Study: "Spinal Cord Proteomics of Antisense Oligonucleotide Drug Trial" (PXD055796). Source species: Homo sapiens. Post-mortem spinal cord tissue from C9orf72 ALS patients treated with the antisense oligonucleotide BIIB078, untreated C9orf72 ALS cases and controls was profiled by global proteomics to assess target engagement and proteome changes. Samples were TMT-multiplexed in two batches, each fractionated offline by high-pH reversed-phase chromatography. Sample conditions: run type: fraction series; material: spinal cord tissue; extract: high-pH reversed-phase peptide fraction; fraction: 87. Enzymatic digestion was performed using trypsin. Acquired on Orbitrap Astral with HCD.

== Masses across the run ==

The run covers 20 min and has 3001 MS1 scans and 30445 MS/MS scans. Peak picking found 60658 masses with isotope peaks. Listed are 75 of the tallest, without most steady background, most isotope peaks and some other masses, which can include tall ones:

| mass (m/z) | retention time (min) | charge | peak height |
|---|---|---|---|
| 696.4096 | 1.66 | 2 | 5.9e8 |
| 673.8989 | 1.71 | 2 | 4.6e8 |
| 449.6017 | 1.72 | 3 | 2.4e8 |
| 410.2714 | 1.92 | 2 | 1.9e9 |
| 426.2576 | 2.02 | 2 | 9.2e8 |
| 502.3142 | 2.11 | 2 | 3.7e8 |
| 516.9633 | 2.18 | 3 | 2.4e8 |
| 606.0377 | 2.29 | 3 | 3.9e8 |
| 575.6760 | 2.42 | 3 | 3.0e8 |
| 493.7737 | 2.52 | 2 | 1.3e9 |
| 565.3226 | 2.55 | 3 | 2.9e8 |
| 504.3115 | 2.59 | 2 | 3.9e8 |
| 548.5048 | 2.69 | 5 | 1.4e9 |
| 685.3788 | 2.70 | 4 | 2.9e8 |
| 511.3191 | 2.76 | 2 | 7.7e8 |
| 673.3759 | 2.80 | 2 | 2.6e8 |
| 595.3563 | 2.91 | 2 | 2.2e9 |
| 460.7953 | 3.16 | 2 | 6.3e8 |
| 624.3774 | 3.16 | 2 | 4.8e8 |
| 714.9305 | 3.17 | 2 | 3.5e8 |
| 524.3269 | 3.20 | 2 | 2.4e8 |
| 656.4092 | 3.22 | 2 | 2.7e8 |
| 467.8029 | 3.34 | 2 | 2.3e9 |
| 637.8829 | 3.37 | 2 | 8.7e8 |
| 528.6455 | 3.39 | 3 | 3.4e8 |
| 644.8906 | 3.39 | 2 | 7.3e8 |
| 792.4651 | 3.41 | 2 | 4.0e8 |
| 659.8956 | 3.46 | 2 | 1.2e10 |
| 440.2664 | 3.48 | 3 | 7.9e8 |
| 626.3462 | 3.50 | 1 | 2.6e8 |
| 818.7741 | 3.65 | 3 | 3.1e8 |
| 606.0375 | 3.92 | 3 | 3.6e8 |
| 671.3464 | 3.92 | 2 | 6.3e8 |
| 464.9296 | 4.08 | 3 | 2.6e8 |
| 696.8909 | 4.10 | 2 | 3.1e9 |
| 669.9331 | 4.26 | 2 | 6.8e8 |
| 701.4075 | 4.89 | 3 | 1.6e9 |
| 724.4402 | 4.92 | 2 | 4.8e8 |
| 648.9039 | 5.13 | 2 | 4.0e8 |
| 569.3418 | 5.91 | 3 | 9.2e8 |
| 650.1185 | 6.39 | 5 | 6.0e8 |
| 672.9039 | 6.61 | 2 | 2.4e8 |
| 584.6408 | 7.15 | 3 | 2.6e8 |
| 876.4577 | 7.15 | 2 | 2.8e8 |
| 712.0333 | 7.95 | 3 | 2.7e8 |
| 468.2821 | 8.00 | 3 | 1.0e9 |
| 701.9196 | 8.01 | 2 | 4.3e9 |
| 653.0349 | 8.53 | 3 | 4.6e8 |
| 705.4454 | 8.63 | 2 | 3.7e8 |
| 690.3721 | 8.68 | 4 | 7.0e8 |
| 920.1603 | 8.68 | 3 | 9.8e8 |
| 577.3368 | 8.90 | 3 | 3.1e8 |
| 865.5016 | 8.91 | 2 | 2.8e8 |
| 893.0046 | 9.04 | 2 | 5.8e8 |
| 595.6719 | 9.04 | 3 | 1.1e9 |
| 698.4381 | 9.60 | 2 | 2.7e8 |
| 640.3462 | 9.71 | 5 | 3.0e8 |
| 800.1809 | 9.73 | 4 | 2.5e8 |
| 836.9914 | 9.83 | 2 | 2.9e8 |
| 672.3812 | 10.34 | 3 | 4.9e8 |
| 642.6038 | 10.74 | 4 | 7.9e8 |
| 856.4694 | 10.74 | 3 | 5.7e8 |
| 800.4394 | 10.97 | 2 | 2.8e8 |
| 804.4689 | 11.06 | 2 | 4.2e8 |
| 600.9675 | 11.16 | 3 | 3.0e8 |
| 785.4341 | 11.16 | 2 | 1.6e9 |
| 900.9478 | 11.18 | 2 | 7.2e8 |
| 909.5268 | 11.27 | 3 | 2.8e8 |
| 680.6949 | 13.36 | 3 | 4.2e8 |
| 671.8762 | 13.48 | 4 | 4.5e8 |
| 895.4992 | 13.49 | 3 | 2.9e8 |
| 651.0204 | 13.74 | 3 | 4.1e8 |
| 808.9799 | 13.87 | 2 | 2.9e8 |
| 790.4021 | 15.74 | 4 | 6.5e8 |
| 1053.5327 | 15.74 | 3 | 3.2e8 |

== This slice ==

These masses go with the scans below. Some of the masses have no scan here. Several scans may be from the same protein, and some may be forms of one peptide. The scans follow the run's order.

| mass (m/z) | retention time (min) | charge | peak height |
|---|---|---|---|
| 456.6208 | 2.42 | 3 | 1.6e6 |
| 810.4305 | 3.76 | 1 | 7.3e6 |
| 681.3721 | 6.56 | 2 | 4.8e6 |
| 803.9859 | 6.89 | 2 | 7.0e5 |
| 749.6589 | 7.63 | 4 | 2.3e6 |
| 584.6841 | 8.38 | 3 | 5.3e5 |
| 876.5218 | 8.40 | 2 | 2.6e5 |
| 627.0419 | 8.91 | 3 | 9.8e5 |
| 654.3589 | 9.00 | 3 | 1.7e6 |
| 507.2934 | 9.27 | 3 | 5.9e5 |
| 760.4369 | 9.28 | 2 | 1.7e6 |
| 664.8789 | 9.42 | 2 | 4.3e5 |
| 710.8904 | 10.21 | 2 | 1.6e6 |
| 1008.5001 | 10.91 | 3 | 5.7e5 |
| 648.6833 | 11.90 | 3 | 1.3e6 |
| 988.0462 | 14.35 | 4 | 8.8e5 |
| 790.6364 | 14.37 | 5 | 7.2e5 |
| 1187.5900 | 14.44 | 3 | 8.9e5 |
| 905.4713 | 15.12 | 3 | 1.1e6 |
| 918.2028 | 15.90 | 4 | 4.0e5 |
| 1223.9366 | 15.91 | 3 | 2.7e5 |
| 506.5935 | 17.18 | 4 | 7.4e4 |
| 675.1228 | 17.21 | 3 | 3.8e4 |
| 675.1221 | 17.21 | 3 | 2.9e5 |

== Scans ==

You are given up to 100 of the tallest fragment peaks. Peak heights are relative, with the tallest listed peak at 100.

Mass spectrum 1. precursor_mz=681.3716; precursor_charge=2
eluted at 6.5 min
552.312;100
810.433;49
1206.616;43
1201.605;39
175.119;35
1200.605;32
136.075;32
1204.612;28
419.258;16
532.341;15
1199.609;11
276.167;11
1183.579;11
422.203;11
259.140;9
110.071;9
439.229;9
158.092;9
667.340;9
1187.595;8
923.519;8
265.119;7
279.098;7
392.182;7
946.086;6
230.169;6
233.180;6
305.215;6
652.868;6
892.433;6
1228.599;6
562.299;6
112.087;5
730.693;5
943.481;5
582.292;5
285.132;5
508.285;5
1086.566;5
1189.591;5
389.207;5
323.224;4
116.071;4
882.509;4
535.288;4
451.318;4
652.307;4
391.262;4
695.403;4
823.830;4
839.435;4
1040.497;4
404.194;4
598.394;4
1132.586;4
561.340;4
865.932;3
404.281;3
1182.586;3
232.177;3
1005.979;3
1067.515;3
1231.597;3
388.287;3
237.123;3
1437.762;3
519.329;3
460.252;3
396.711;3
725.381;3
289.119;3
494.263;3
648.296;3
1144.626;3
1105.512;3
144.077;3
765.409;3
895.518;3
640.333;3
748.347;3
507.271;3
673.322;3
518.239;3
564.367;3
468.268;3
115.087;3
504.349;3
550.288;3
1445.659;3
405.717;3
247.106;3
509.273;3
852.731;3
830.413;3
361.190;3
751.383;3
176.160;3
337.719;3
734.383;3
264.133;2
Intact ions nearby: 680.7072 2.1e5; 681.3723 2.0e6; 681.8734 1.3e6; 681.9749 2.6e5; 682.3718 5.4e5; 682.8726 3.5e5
Rank 1: [+304.2071]-NLYDLYTR
Probability correct: 99%
Alternative assignments: none in contention
Peaks accounted for: 112.087 is imm R-NH3, 136.075 is imm Y, 158.092 is y1-NH3, 175.119 is y1, 237.123 is int(YT-CO), 247.106 is int(YT-H2O), 259.140 is y2-NH3, 265.119 is int(YT), 276.167 is y2, 279.098 is int(YD), 305.215 is tag ion, 391.262 is a1, 392.182 is int(LYD), 419.258 is b1, 422.203 is y3-NH3, 439.229 is y3, 504.349 is a2, 532.341 is b2, 535.288 is y4-NH3, 552.312 is y4, 667.340 is y5, 695.403 is b3, 810.433 is b4, 830.413 is y6, 895.518 is a5, 923.519 is b5, 943.481 is y7, 1086.566 is b6

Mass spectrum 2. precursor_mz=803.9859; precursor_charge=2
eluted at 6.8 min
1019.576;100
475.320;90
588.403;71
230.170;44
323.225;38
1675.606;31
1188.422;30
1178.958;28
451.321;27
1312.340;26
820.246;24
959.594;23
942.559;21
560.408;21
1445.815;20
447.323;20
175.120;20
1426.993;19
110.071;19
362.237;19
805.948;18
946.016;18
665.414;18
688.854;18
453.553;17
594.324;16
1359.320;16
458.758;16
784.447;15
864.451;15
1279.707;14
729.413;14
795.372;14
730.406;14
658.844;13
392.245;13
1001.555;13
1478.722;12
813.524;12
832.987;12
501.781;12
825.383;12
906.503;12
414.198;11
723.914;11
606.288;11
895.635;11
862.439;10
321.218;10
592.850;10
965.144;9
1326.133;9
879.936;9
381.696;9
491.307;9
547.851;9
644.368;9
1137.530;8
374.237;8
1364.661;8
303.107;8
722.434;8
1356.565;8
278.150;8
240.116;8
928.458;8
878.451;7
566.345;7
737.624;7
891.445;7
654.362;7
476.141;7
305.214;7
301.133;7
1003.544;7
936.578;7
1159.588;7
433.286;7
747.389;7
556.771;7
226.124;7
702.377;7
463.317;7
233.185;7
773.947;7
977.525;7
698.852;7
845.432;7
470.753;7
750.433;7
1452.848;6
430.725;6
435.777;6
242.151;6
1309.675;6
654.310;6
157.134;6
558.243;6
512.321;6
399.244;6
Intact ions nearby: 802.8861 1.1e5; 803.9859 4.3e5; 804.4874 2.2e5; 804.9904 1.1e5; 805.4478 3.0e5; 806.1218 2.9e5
Rank 1: [+304.2071]-GILPQEVDK[+304.2071]
Probability correct: 99%
Alternative assignments: none in contention
Peaks accounted for: 305.214 is tag ion, 362.237 is b1, 447.323 is a2, 451.321 is y1, 475.320 is b2, 501.781 is y6-NH3(2+), 560.408 is a3, 566.345 is y2, 588.403 is b3, 665.414 is y3, 813.524 is b5, 942.559 is b6, 1001.555 is y6-H2O, 1019.576 is y6

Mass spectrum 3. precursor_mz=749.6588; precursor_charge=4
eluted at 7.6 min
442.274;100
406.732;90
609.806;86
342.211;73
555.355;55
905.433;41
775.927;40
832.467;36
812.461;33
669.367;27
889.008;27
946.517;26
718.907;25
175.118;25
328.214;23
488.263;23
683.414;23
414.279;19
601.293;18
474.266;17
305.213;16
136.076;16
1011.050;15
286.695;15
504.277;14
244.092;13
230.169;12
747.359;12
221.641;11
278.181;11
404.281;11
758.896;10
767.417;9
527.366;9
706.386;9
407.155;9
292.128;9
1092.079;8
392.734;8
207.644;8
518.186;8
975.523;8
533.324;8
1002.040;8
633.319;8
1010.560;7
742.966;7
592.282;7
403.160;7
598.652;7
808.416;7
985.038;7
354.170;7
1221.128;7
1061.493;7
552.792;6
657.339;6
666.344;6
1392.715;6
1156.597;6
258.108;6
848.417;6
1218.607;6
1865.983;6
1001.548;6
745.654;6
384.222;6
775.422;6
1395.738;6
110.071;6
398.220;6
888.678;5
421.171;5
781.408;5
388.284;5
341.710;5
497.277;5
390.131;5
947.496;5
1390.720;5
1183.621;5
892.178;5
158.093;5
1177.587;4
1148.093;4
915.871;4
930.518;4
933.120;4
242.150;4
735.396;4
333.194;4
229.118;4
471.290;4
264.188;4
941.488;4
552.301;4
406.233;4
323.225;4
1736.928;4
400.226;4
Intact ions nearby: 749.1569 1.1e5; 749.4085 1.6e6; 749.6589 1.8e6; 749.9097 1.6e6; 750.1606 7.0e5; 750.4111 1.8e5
Rank 1: unknown

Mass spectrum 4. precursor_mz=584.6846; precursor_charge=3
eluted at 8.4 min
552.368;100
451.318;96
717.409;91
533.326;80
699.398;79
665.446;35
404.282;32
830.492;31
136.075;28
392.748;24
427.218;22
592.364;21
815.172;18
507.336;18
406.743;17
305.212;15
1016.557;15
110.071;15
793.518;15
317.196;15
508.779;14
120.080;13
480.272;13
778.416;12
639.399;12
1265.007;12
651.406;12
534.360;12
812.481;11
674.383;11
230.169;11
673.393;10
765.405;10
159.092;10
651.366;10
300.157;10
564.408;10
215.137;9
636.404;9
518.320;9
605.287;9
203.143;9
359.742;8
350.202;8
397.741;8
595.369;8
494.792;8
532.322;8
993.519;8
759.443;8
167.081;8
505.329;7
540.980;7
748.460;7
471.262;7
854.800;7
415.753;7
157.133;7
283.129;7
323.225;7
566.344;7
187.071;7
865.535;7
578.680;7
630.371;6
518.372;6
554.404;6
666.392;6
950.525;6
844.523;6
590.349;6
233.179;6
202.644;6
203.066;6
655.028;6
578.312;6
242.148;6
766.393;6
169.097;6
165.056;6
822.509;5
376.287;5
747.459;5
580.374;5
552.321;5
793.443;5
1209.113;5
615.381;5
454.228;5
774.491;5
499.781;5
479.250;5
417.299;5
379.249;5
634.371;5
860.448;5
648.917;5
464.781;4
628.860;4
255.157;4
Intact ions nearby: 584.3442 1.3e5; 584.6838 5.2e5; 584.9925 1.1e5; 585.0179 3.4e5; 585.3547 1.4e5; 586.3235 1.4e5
Rank 1: [+304.2071]-VEPSLEGALTK[+304.2071]
Probability correct: 99%
Alternative assignments: none in contention
Peaks accounted for: 187.071 is int(EG), 215.137 is int(LT), 242.148 is int(GAL), 300.157 is int(LEG), 305.212 is tag ion, 359.742 is y4-H2O(2+), 376.287 is a1, 404.282 is b1, 427.218 is int(EPSL), 451.318 is y1, 505.329 is a2, 518.320 is y7(2+), 533.326 is b2, 534.360 is y2-H2O, 552.368 is y2, 578.680 is p-H2O(3+), 630.371 is b3, 665.446 is y3, 699.398 is b4-H2O, 717.409 is b4, 793.518 is y5, 812.481 is b5-H2O, 830.492 is b5, 1016.557 is b7

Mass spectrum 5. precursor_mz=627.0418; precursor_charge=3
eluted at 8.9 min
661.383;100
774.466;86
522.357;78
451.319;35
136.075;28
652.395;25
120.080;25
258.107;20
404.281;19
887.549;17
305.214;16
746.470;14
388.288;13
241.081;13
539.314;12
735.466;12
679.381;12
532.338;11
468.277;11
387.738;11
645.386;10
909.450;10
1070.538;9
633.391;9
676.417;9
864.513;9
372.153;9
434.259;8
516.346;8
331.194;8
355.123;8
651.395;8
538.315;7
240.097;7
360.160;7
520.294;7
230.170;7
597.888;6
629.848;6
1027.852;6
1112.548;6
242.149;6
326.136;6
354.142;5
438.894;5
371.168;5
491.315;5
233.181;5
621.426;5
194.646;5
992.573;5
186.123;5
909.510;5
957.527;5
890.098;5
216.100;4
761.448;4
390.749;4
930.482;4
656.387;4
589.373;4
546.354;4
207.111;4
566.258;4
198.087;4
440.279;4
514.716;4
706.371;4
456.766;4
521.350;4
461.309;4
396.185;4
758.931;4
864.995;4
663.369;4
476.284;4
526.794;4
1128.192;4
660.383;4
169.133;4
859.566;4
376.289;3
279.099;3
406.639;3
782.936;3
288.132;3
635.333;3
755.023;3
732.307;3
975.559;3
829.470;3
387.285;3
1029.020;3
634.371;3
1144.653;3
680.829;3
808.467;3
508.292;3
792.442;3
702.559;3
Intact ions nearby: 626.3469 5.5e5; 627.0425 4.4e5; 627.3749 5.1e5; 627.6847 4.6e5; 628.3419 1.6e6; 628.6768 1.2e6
Rank 1: [+304.2071]-VQELIQENVAK[+304.2071]
Probability correct: 99%
Alternative assignments: none in contention
Peaks accounted for: 240.097 is int(QE-H2O), 242.149 is int(IQ), 258.107 is int(QE), 305.214 is tag ion, 354.142 is int(QEN-H2O), 372.153 is int(QEN), 376.289 is a1, 404.281 is b1, 451.319 is y1, 522.357 is y2, 532.338 is b2, 621.426 is y3, 633.391 is a3, 661.383 is b3, 735.466 is y4, 746.470 is a4, 774.466 is b4, 864.513 is y5, 887.549 is b5, 992.573 is y6, 1144.653 is b7

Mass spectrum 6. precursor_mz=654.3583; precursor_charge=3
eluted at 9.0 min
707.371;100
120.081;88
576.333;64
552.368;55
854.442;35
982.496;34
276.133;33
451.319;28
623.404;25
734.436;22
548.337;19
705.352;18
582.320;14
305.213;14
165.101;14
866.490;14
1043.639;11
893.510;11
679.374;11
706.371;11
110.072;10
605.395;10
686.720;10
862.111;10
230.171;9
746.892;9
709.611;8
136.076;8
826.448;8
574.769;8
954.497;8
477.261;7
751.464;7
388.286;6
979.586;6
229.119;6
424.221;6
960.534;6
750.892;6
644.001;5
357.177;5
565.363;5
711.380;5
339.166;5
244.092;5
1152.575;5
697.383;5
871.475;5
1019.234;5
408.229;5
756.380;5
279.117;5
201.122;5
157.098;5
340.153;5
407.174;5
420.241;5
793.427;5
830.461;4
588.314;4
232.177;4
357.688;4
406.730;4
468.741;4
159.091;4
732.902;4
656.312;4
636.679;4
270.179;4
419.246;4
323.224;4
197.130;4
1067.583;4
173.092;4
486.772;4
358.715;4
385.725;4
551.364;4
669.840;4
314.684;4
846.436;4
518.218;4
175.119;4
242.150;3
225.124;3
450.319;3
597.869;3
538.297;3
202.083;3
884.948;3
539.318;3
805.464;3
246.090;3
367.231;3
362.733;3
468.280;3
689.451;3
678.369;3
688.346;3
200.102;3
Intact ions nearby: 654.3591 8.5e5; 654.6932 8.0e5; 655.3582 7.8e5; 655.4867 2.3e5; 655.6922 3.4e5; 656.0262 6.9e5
Rank 1: [+304.2071]-DGVMFQIDQATK[+304.2071]
Probability correct: 99%
Alternative assignments: none in contention
Peaks accounted for: 120.081 is imm F, 157.098 is int(GV), 173.092 is int(AT), 200.102 is int(QA), 201.122 is int(ID-CO), 229.119 is int(ID), 242.150 is int(QI), 244.092 is int(DQ), 276.133 is int(FQ), 279.117 is int(MF), 305.213 is tag ion, 357.177 is int(QID), 367.231 is y4-H2O(2+), 407.174 is int(MFQ), 420.241 is b1, 451.319 is y1, 477.261 is b2, 548.337 is a3, 552.368 is y2, 576.333 is b3, 605.395 is y3-H2O, 623.404 is y3, 679.374 is a4, 707.371 is b4, 734.436 is y4-NH3, 751.464 is y4, 826.448 is a5, 854.442 is b5, 866.490 is y5, 979.586 is y6, 982.496 is b6

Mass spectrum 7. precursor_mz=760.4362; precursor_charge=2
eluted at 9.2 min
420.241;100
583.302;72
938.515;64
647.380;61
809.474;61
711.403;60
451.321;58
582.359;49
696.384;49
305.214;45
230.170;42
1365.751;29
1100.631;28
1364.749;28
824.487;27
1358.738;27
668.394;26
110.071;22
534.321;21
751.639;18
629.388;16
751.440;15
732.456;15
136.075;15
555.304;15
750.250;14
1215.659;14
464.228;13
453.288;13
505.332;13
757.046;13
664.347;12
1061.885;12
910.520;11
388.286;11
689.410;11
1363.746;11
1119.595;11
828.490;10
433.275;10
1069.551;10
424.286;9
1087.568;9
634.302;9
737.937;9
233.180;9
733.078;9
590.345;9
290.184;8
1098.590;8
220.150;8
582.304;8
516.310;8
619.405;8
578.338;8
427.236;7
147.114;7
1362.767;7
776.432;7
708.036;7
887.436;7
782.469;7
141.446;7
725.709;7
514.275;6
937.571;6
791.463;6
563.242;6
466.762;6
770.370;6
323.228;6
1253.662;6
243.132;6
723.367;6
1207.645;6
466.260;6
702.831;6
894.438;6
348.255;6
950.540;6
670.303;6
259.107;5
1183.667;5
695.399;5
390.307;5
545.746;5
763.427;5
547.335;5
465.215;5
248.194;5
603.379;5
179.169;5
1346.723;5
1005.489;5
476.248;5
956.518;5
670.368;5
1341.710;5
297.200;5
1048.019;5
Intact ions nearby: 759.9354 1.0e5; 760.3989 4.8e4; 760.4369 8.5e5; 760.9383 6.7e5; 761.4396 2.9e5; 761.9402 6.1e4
Rank 1: [+304.2071]-DYLLEMK[+304.2071]
Probability correct: 99%
Alternative assignments: none in contention
Peaks accounted for: 136.075 is imm Y, 243.132 is int(LE), 305.214 is tag ion, 420.241 is b1, 451.321 is y1, 555.304 is a2, 582.359 is y2, 583.302 is b2, 668.394 is a3, 696.384 is b3, 711.403 is y3, 751.440 is p-H2O(2+), 791.463 is b4-H2O, 809.474 is b4, 824.487 is y4, 910.520 is a5, 937.571 is y5, 938.515 is b5, 1069.551 is b6, 1100.631 is y6

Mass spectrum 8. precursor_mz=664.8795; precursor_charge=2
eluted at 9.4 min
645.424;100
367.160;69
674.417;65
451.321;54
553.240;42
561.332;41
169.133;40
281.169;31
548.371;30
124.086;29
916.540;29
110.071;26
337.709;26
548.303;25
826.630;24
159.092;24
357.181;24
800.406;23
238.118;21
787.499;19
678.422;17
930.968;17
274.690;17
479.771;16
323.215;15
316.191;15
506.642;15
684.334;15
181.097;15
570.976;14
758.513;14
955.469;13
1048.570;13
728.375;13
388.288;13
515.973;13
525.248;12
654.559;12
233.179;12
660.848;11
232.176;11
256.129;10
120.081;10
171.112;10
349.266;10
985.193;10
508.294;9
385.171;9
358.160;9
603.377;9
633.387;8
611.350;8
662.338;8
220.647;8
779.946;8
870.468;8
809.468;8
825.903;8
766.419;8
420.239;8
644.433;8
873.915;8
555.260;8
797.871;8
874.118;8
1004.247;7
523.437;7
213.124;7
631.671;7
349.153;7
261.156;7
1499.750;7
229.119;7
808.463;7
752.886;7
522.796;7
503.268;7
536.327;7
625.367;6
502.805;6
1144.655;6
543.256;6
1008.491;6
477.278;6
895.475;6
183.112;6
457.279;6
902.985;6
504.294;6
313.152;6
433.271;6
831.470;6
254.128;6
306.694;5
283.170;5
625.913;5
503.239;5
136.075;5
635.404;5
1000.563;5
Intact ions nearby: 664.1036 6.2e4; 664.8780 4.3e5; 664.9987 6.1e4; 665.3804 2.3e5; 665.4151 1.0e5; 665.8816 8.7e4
Rank 1: [+42.0106]-SGPTWLPPK[+304.2071]
Probability correct: 99%
Alternative assignments: none in contention
Peaks accounted for: 159.092 is imm W, 256.129 is a3, 367.160 is b4-H2O, 385.171 is b4, 451.321 is y1, 548.371 is y2, 553.240 is b5-H2O, 645.424 is y3, 684.334 is b6, 758.513 is y4

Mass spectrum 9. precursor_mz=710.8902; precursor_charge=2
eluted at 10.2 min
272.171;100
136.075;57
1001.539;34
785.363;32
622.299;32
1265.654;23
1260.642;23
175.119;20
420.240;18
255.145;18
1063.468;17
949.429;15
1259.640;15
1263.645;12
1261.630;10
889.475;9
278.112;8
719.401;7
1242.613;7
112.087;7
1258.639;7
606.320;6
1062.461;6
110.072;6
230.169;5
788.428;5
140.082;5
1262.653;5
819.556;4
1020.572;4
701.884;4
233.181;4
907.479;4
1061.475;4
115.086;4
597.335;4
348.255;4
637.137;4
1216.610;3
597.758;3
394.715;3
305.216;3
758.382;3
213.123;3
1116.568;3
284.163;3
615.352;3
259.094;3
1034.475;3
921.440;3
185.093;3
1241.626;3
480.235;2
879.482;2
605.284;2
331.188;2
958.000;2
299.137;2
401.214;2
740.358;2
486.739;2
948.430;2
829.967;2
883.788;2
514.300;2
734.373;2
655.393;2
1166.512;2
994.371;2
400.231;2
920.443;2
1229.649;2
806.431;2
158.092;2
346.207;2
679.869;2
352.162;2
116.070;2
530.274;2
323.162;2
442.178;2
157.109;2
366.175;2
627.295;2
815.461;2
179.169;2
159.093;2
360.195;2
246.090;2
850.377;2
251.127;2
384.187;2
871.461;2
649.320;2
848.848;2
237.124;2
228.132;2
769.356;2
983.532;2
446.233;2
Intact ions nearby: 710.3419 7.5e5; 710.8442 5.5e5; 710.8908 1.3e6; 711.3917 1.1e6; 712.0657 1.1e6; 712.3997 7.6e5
Rank 1: [+304.2071]-DWLSTLEPR
Probability correct: 99%
Alternative assignments: none in contention
Peaks accounted for: 112.087 is imm R-NH3, 157.109 is y1-H2O, 158.092 is y1-NH3, 159.093 is imm W, 175.119 is y1, 255.145 is y2-NH3, 272.171 is y2, 305.216 is tag ion, 384.187 is y3-NH3, 401.214 is y3, 420.240 is b1, 514.300 is y4, 597.335 is y5-H2O, 606.320 is b2, 615.352 is y5, 701.884 is p-H2O(2+), 719.401 is b3, 788.428 is b4-H2O, 806.431 is b4, 815.461 is y7, 879.482 is a5, 889.475 is b5-H2O, 907.479 is b5, 983.532 is y8-H2O, 1001.539 is y8, 1020.572 is b6

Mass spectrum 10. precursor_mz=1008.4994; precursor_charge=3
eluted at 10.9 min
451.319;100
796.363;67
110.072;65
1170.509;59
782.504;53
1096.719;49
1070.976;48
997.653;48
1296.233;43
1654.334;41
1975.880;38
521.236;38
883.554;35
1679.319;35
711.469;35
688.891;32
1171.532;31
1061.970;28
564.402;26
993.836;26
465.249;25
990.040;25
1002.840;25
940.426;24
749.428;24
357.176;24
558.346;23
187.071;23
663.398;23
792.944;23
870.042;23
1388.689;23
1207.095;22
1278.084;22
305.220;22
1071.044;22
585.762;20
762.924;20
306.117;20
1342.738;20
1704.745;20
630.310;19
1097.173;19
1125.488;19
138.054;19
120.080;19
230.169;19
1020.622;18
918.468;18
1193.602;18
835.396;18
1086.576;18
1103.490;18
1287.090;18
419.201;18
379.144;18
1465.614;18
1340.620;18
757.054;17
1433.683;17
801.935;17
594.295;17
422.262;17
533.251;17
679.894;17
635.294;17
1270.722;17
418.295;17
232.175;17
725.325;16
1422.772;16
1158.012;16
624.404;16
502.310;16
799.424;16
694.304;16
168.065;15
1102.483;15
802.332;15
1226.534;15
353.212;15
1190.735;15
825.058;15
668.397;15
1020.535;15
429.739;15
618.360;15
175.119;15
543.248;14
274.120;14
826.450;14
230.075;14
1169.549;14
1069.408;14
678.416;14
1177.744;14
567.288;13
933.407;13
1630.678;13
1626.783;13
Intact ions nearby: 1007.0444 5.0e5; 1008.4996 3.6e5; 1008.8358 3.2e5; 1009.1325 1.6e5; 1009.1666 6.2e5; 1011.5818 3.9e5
Rank 1: [+304.2071]-C[+57.0215]EMASTGEVAC[+57.0215]FGEGIHTAFLK[+304.2071]
Probability correct: 99%
Alternative assignments: none in contention
Peaks accounted for: 110.072 is imm H, 120.080 is imm F, 357.176 is int(GEVA), 379.144 is int(AC[+57.0215]F), 451.319 is y1, 465.249 is b1, 558.346 is y7-H2O(2+), 564.402 is y2, 594.295 is b2, 679.894 is y10-H2O(2+), 688.891 is y10(2+), 711.469 is y3, 725.325 is b3, 782.504 is y4, 796.363 is b4, 883.554 is y5, 1002.840 is p-NH3(3+), 1020.535 is y16(2+), 1020.622 is y6, 1061.970 is b17-H2O(2+), 1070.976 is b17(2+), 1071.044 is y17(2+), 1170.509 is b8, 1190.735 is y8, 1207.095 is y20-NH3(2+), 1278.084 is b21-H2O(2+), 1287.090 is b21(2+), 1340.620 is b10, 1704.745 is b13

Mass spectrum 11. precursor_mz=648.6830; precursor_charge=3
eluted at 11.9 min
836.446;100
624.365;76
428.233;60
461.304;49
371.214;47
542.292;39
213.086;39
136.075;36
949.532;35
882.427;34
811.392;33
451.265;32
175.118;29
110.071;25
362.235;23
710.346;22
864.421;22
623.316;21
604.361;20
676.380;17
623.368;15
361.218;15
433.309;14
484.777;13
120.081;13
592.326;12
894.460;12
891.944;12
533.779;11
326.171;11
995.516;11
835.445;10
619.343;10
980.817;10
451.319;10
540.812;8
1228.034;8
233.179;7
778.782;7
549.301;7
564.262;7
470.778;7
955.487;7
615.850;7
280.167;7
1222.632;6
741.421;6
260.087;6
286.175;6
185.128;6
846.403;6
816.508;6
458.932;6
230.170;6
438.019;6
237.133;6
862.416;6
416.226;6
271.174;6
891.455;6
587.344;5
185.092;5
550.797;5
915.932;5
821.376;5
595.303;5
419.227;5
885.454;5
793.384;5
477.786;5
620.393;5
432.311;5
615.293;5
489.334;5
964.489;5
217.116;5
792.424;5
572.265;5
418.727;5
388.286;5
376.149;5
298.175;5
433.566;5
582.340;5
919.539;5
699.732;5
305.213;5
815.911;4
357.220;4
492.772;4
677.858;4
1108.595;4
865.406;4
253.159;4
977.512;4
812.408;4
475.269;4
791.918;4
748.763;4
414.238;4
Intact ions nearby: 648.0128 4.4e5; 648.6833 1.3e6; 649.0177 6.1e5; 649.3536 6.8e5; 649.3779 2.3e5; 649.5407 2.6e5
Rank 1: [+304.2071]-GVYPDLLATSGDYLR
Probability correct: 99%
Alternative assignments: none in contention
Peaks accounted for: 136.075 is imm Y, 175.118 is y1, 185.092 is int(PD-CO), 185.128 is int(LA), 213.086 is int(PD), 260.087 is int(SGD), 271.174 is y2-NH3, 286.175 is int(LAT), 305.213 is tag ion, 326.171 is int(PDL), 362.235 is b1, 376.149 is int(YPD), 433.309 is a2, 451.265 is y3, 461.304 is b2, 623.316 is y5, 624.365 is b3, 710.346 is y6, 793.384 is y7-H2O, 811.392 is y7, 836.446 is b5, 864.421 is y8-H2O, 865.406 is y8-NH3, 882.427 is y8, 949.532 is b6, 977.512 is y9-H2O, 995.516 is y9, 1108.595 is y10

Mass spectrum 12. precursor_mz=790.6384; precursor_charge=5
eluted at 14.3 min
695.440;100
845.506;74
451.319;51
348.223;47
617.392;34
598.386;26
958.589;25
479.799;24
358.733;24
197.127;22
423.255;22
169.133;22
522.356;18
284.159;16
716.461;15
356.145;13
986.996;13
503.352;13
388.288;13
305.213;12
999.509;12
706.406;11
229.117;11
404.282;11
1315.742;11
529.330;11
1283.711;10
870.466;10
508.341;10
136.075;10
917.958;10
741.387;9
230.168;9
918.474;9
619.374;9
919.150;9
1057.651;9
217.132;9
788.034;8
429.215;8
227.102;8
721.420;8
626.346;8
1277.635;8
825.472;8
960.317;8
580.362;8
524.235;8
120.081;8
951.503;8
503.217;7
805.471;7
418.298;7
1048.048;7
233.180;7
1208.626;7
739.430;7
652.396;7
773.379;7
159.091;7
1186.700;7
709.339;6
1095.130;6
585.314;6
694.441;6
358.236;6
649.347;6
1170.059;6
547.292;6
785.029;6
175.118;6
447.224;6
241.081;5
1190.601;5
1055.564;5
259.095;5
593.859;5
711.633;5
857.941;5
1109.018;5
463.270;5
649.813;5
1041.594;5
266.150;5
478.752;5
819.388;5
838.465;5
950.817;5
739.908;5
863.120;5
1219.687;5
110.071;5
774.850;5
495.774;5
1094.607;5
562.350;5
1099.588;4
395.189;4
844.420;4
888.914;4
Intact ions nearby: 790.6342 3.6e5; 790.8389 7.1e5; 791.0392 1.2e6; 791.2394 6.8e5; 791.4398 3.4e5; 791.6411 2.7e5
Rank 1: [+304.2071]-VVNVEIVEEPVSYVSGEK[+304.2071]PEEFSVPFK[+304.2071]
Probability correct: 99%
Alternative assignments: none in contention
Peaks accounted for: 120.081 is imm F, 136.075 is imm Y, 266.150 is int(PVS-H2O), 284.159 is int(PVS), 305.213 is tag ion, 348.223 is y3(2+), 356.145 is int(EEP), 404.282 is b1, 447.224 is int(PVSY), 451.319 is y1, 503.352 is b2, 598.386 is y2, 617.392 is b3, 619.374 is int(GEK[+304.2071]), 695.440 is y3, 706.406 is int(SGEK[+304.2071]), 716.461 is b4, 845.506 is b5, 958.589 is b6, 1057.651 is b7, 1094.607 is y14(2+), 1186.700 is b8, 1283.711 is b18(2+), 1315.742 is b9

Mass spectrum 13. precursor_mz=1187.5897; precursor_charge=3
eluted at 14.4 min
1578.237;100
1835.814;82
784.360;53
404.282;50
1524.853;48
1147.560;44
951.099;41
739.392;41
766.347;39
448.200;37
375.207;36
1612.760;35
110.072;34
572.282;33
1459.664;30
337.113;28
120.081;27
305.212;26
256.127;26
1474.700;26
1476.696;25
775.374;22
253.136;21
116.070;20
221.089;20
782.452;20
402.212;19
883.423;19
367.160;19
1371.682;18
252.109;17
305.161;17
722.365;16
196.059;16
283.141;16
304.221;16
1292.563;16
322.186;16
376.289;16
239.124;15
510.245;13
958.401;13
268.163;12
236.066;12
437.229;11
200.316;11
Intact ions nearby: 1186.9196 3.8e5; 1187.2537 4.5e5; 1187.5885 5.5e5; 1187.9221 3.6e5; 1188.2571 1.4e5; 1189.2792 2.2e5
Rank 1: [+304.2071]-VPDGLPSALEQLYMEHNNVYTVPDSYFR via the M+2 peak
Probability correct: 90%
Alternative assignments: none in contention
Peaks accounted for: 110.072 is imm H, 120.081 is imm F, 252.109 is int(HN), 256.127 is int(PSA), 268.163 is int(GLP), 305.161 is y2-NH3, 305.212 is tag ion, 322.186 is y2, 376.289 is a1, 404.282 is b1, 572.282 is y4, 766.347 is y6-H2O, 784.360 is y6, 883.423 is y7, 1474.700 is y12, 1524.853 is b12, 1578.237 is y27(2+)

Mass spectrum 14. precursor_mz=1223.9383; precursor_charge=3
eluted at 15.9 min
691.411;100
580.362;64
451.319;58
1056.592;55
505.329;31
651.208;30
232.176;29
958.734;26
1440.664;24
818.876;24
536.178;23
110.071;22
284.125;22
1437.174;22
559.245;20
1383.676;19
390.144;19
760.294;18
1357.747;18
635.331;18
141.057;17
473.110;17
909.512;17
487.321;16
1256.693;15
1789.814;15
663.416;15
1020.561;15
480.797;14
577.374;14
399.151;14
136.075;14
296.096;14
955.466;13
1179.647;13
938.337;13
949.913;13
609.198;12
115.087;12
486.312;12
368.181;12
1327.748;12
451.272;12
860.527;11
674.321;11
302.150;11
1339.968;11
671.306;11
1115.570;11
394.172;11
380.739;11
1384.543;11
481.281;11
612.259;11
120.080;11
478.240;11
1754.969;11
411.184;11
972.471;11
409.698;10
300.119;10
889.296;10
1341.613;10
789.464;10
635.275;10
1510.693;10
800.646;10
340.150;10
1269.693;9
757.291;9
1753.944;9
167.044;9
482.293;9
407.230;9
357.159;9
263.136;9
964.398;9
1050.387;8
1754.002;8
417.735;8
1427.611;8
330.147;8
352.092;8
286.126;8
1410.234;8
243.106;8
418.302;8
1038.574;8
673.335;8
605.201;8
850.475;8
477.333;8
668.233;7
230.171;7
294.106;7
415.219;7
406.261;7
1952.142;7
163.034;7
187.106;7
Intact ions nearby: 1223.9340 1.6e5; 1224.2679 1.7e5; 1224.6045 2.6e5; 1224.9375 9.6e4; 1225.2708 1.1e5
Rank 1: [+304.2071]-TVWPC[+57.0215]YDDVSC[+57.0215]TQPDALTSLFSEIEK[+304.2071]
Probability correct: 90%
Alternative assignments: none in contention
Peaks accounted for: 120.080 is imm F, 136.075 is imm Y, 284.125 is int(PDA), 390.144 is int(C[+57.0215]TQ), 406.261 is b1, 451.319 is y1, 477.333 is a2, 487.321 is b2-H2O, 505.329 is b2, 536.178 is int(PC[+57.0215]YD), 580.362 is y2, 651.208 is int(PC[+57.0215]YDD), 663.416 is a3, 691.411 is b3, 909.512 is y5, 1038.574 is y6-H2O, 1056.592 is y6, 1115.570 is y17(2+), 1256.693 is y8, 1341.613 is b8, 1357.747 is y9, 1440.664 is b9, 1753.944 is y13

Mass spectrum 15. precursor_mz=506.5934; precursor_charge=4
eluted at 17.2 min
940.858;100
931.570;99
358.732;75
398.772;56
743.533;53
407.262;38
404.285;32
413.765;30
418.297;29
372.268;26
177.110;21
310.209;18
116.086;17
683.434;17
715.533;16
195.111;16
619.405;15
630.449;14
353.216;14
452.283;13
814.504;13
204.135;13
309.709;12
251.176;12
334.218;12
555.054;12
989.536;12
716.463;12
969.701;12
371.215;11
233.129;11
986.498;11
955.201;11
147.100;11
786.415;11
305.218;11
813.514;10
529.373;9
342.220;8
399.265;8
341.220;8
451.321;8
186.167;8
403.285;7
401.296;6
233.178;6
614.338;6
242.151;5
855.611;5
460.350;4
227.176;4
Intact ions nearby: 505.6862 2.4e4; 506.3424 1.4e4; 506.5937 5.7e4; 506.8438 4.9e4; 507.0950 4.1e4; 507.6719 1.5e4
Rank 1: [+304.2071]-VLLLLLLQPPPAK[+304.2071]
Probability correct: 99%
Alternative assignments: none in contention
Peaks accounted for: 310.209 is y3(2+), 358.732 is y4(2+), 404.285 is b1, 407.262 is y5(2+), 451.321 is y1, 452.283 is int(LLQP), 619.405 is y3, 630.449 is b3, 716.463 is y4, 743.533 is b4, 813.514 is y5, 969.701 is b6

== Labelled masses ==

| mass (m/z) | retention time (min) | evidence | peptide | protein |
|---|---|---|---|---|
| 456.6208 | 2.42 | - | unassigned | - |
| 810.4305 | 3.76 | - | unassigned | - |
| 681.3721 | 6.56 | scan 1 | [+304.2071]-NLYDLYTR | EXOC5 |
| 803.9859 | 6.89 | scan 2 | [+304.2071]-GILPQEVDK[+304.2071] | ABCA8 |
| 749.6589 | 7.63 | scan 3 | unassigned | - |
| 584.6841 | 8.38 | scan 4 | [+304.2071]-VEPSLEGALTK[+304.2071] | ERMN |
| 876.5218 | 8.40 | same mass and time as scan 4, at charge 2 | [+304.2071]-VEPSLEGALTK[+304.2071] | ERMN |
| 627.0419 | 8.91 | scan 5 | [+304.2071]-VQELIQENVAK[+304.2071] | SBF2 |
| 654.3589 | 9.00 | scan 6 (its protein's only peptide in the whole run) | [+304.2071]-DGVMFQIDQATK[+304.2071] | EPDR1 (rests on one peptide) |
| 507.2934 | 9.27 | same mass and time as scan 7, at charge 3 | [+304.2071]-DYLLEMK[+304.2071] | ABCA8 (or a close relative) |
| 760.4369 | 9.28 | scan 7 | [+304.2071]-DYLLEMK[+304.2071] | ABCA8 (or a close relative) |
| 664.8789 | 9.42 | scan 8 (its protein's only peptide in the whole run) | [+42.0106]-SGPTWLPPK[+304.2071] | TRIP6 (rests on one peptide) |
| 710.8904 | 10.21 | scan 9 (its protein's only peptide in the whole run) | [+304.2071]-DWLSTLEPR | VPS51 (rests on one peptide) |
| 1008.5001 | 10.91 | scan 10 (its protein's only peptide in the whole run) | [+304.2071]-C[+57.0215]EMASTGEVAC[+57.0215]FGEGIHTAFLK[+304.2071] | CPS1 (rests on one peptide) |
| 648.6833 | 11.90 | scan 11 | [+304.2071]-GVYPDLLATSGDYLR | DCAF7 |
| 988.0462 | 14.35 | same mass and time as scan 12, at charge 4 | [+304.2071]-VVNVEIVEEPVSYVSGEK[+304.2071]PEEFSVPFK[+304.2071] | SYNM |
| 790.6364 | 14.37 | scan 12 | [+304.2071]-VVNVEIVEEPVSYVSGEK[+304.2071]PEEFSVPFK[+304.2071] | SYNM |
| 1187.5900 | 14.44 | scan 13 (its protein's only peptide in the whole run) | [+304.2071]-VPDGLPSALEQLYMEHNNVYTVPDSYFR via the M+2 peak | FMOD (rests on one peptide) |
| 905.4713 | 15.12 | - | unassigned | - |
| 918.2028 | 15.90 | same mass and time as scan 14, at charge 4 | [+304.2071]-TVWPC[+57.0215]YDDVSC[+57.0215]TQPDALTSLFSEIEK[+304.2071] | SBF2 |
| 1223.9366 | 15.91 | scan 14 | [+304.2071]-TVWPC[+57.0215]YDDVSC[+57.0215]TQPDALTSLFSEIEK[+304.2071] | SBF2 |
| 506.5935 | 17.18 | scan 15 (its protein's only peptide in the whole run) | [+304.2071]-VLLLLLLQPPPAK[+304.2071] | F8A1 (rests on one peptide) |
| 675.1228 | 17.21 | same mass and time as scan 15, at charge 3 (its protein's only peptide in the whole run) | [+304.2071]-VLLLLLLQPPPAK[+304.2071] | F8A1 (rests on one peptide) |
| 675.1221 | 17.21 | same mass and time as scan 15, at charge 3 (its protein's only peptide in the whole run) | [+304.2071]-VLLLLLLQPPPAK[+304.2071] | F8A1 (rests on one peptide) |

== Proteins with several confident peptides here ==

- Scans 2 and 7: 2 peptides of ABC-type organic anion transporter ABCA8 (ABCA8, O94911). These scans cover residues 587-595 and 1512-1518 of its 1621 residues. 1 of the peptides could also come from a close relative.
- Scans 5 and 14: 2 peptides of Myotubularin-related protein 13 (SBF2, Q86WG5). These scans cover residues 501-511 and 1623-1648 of its 1849 residues.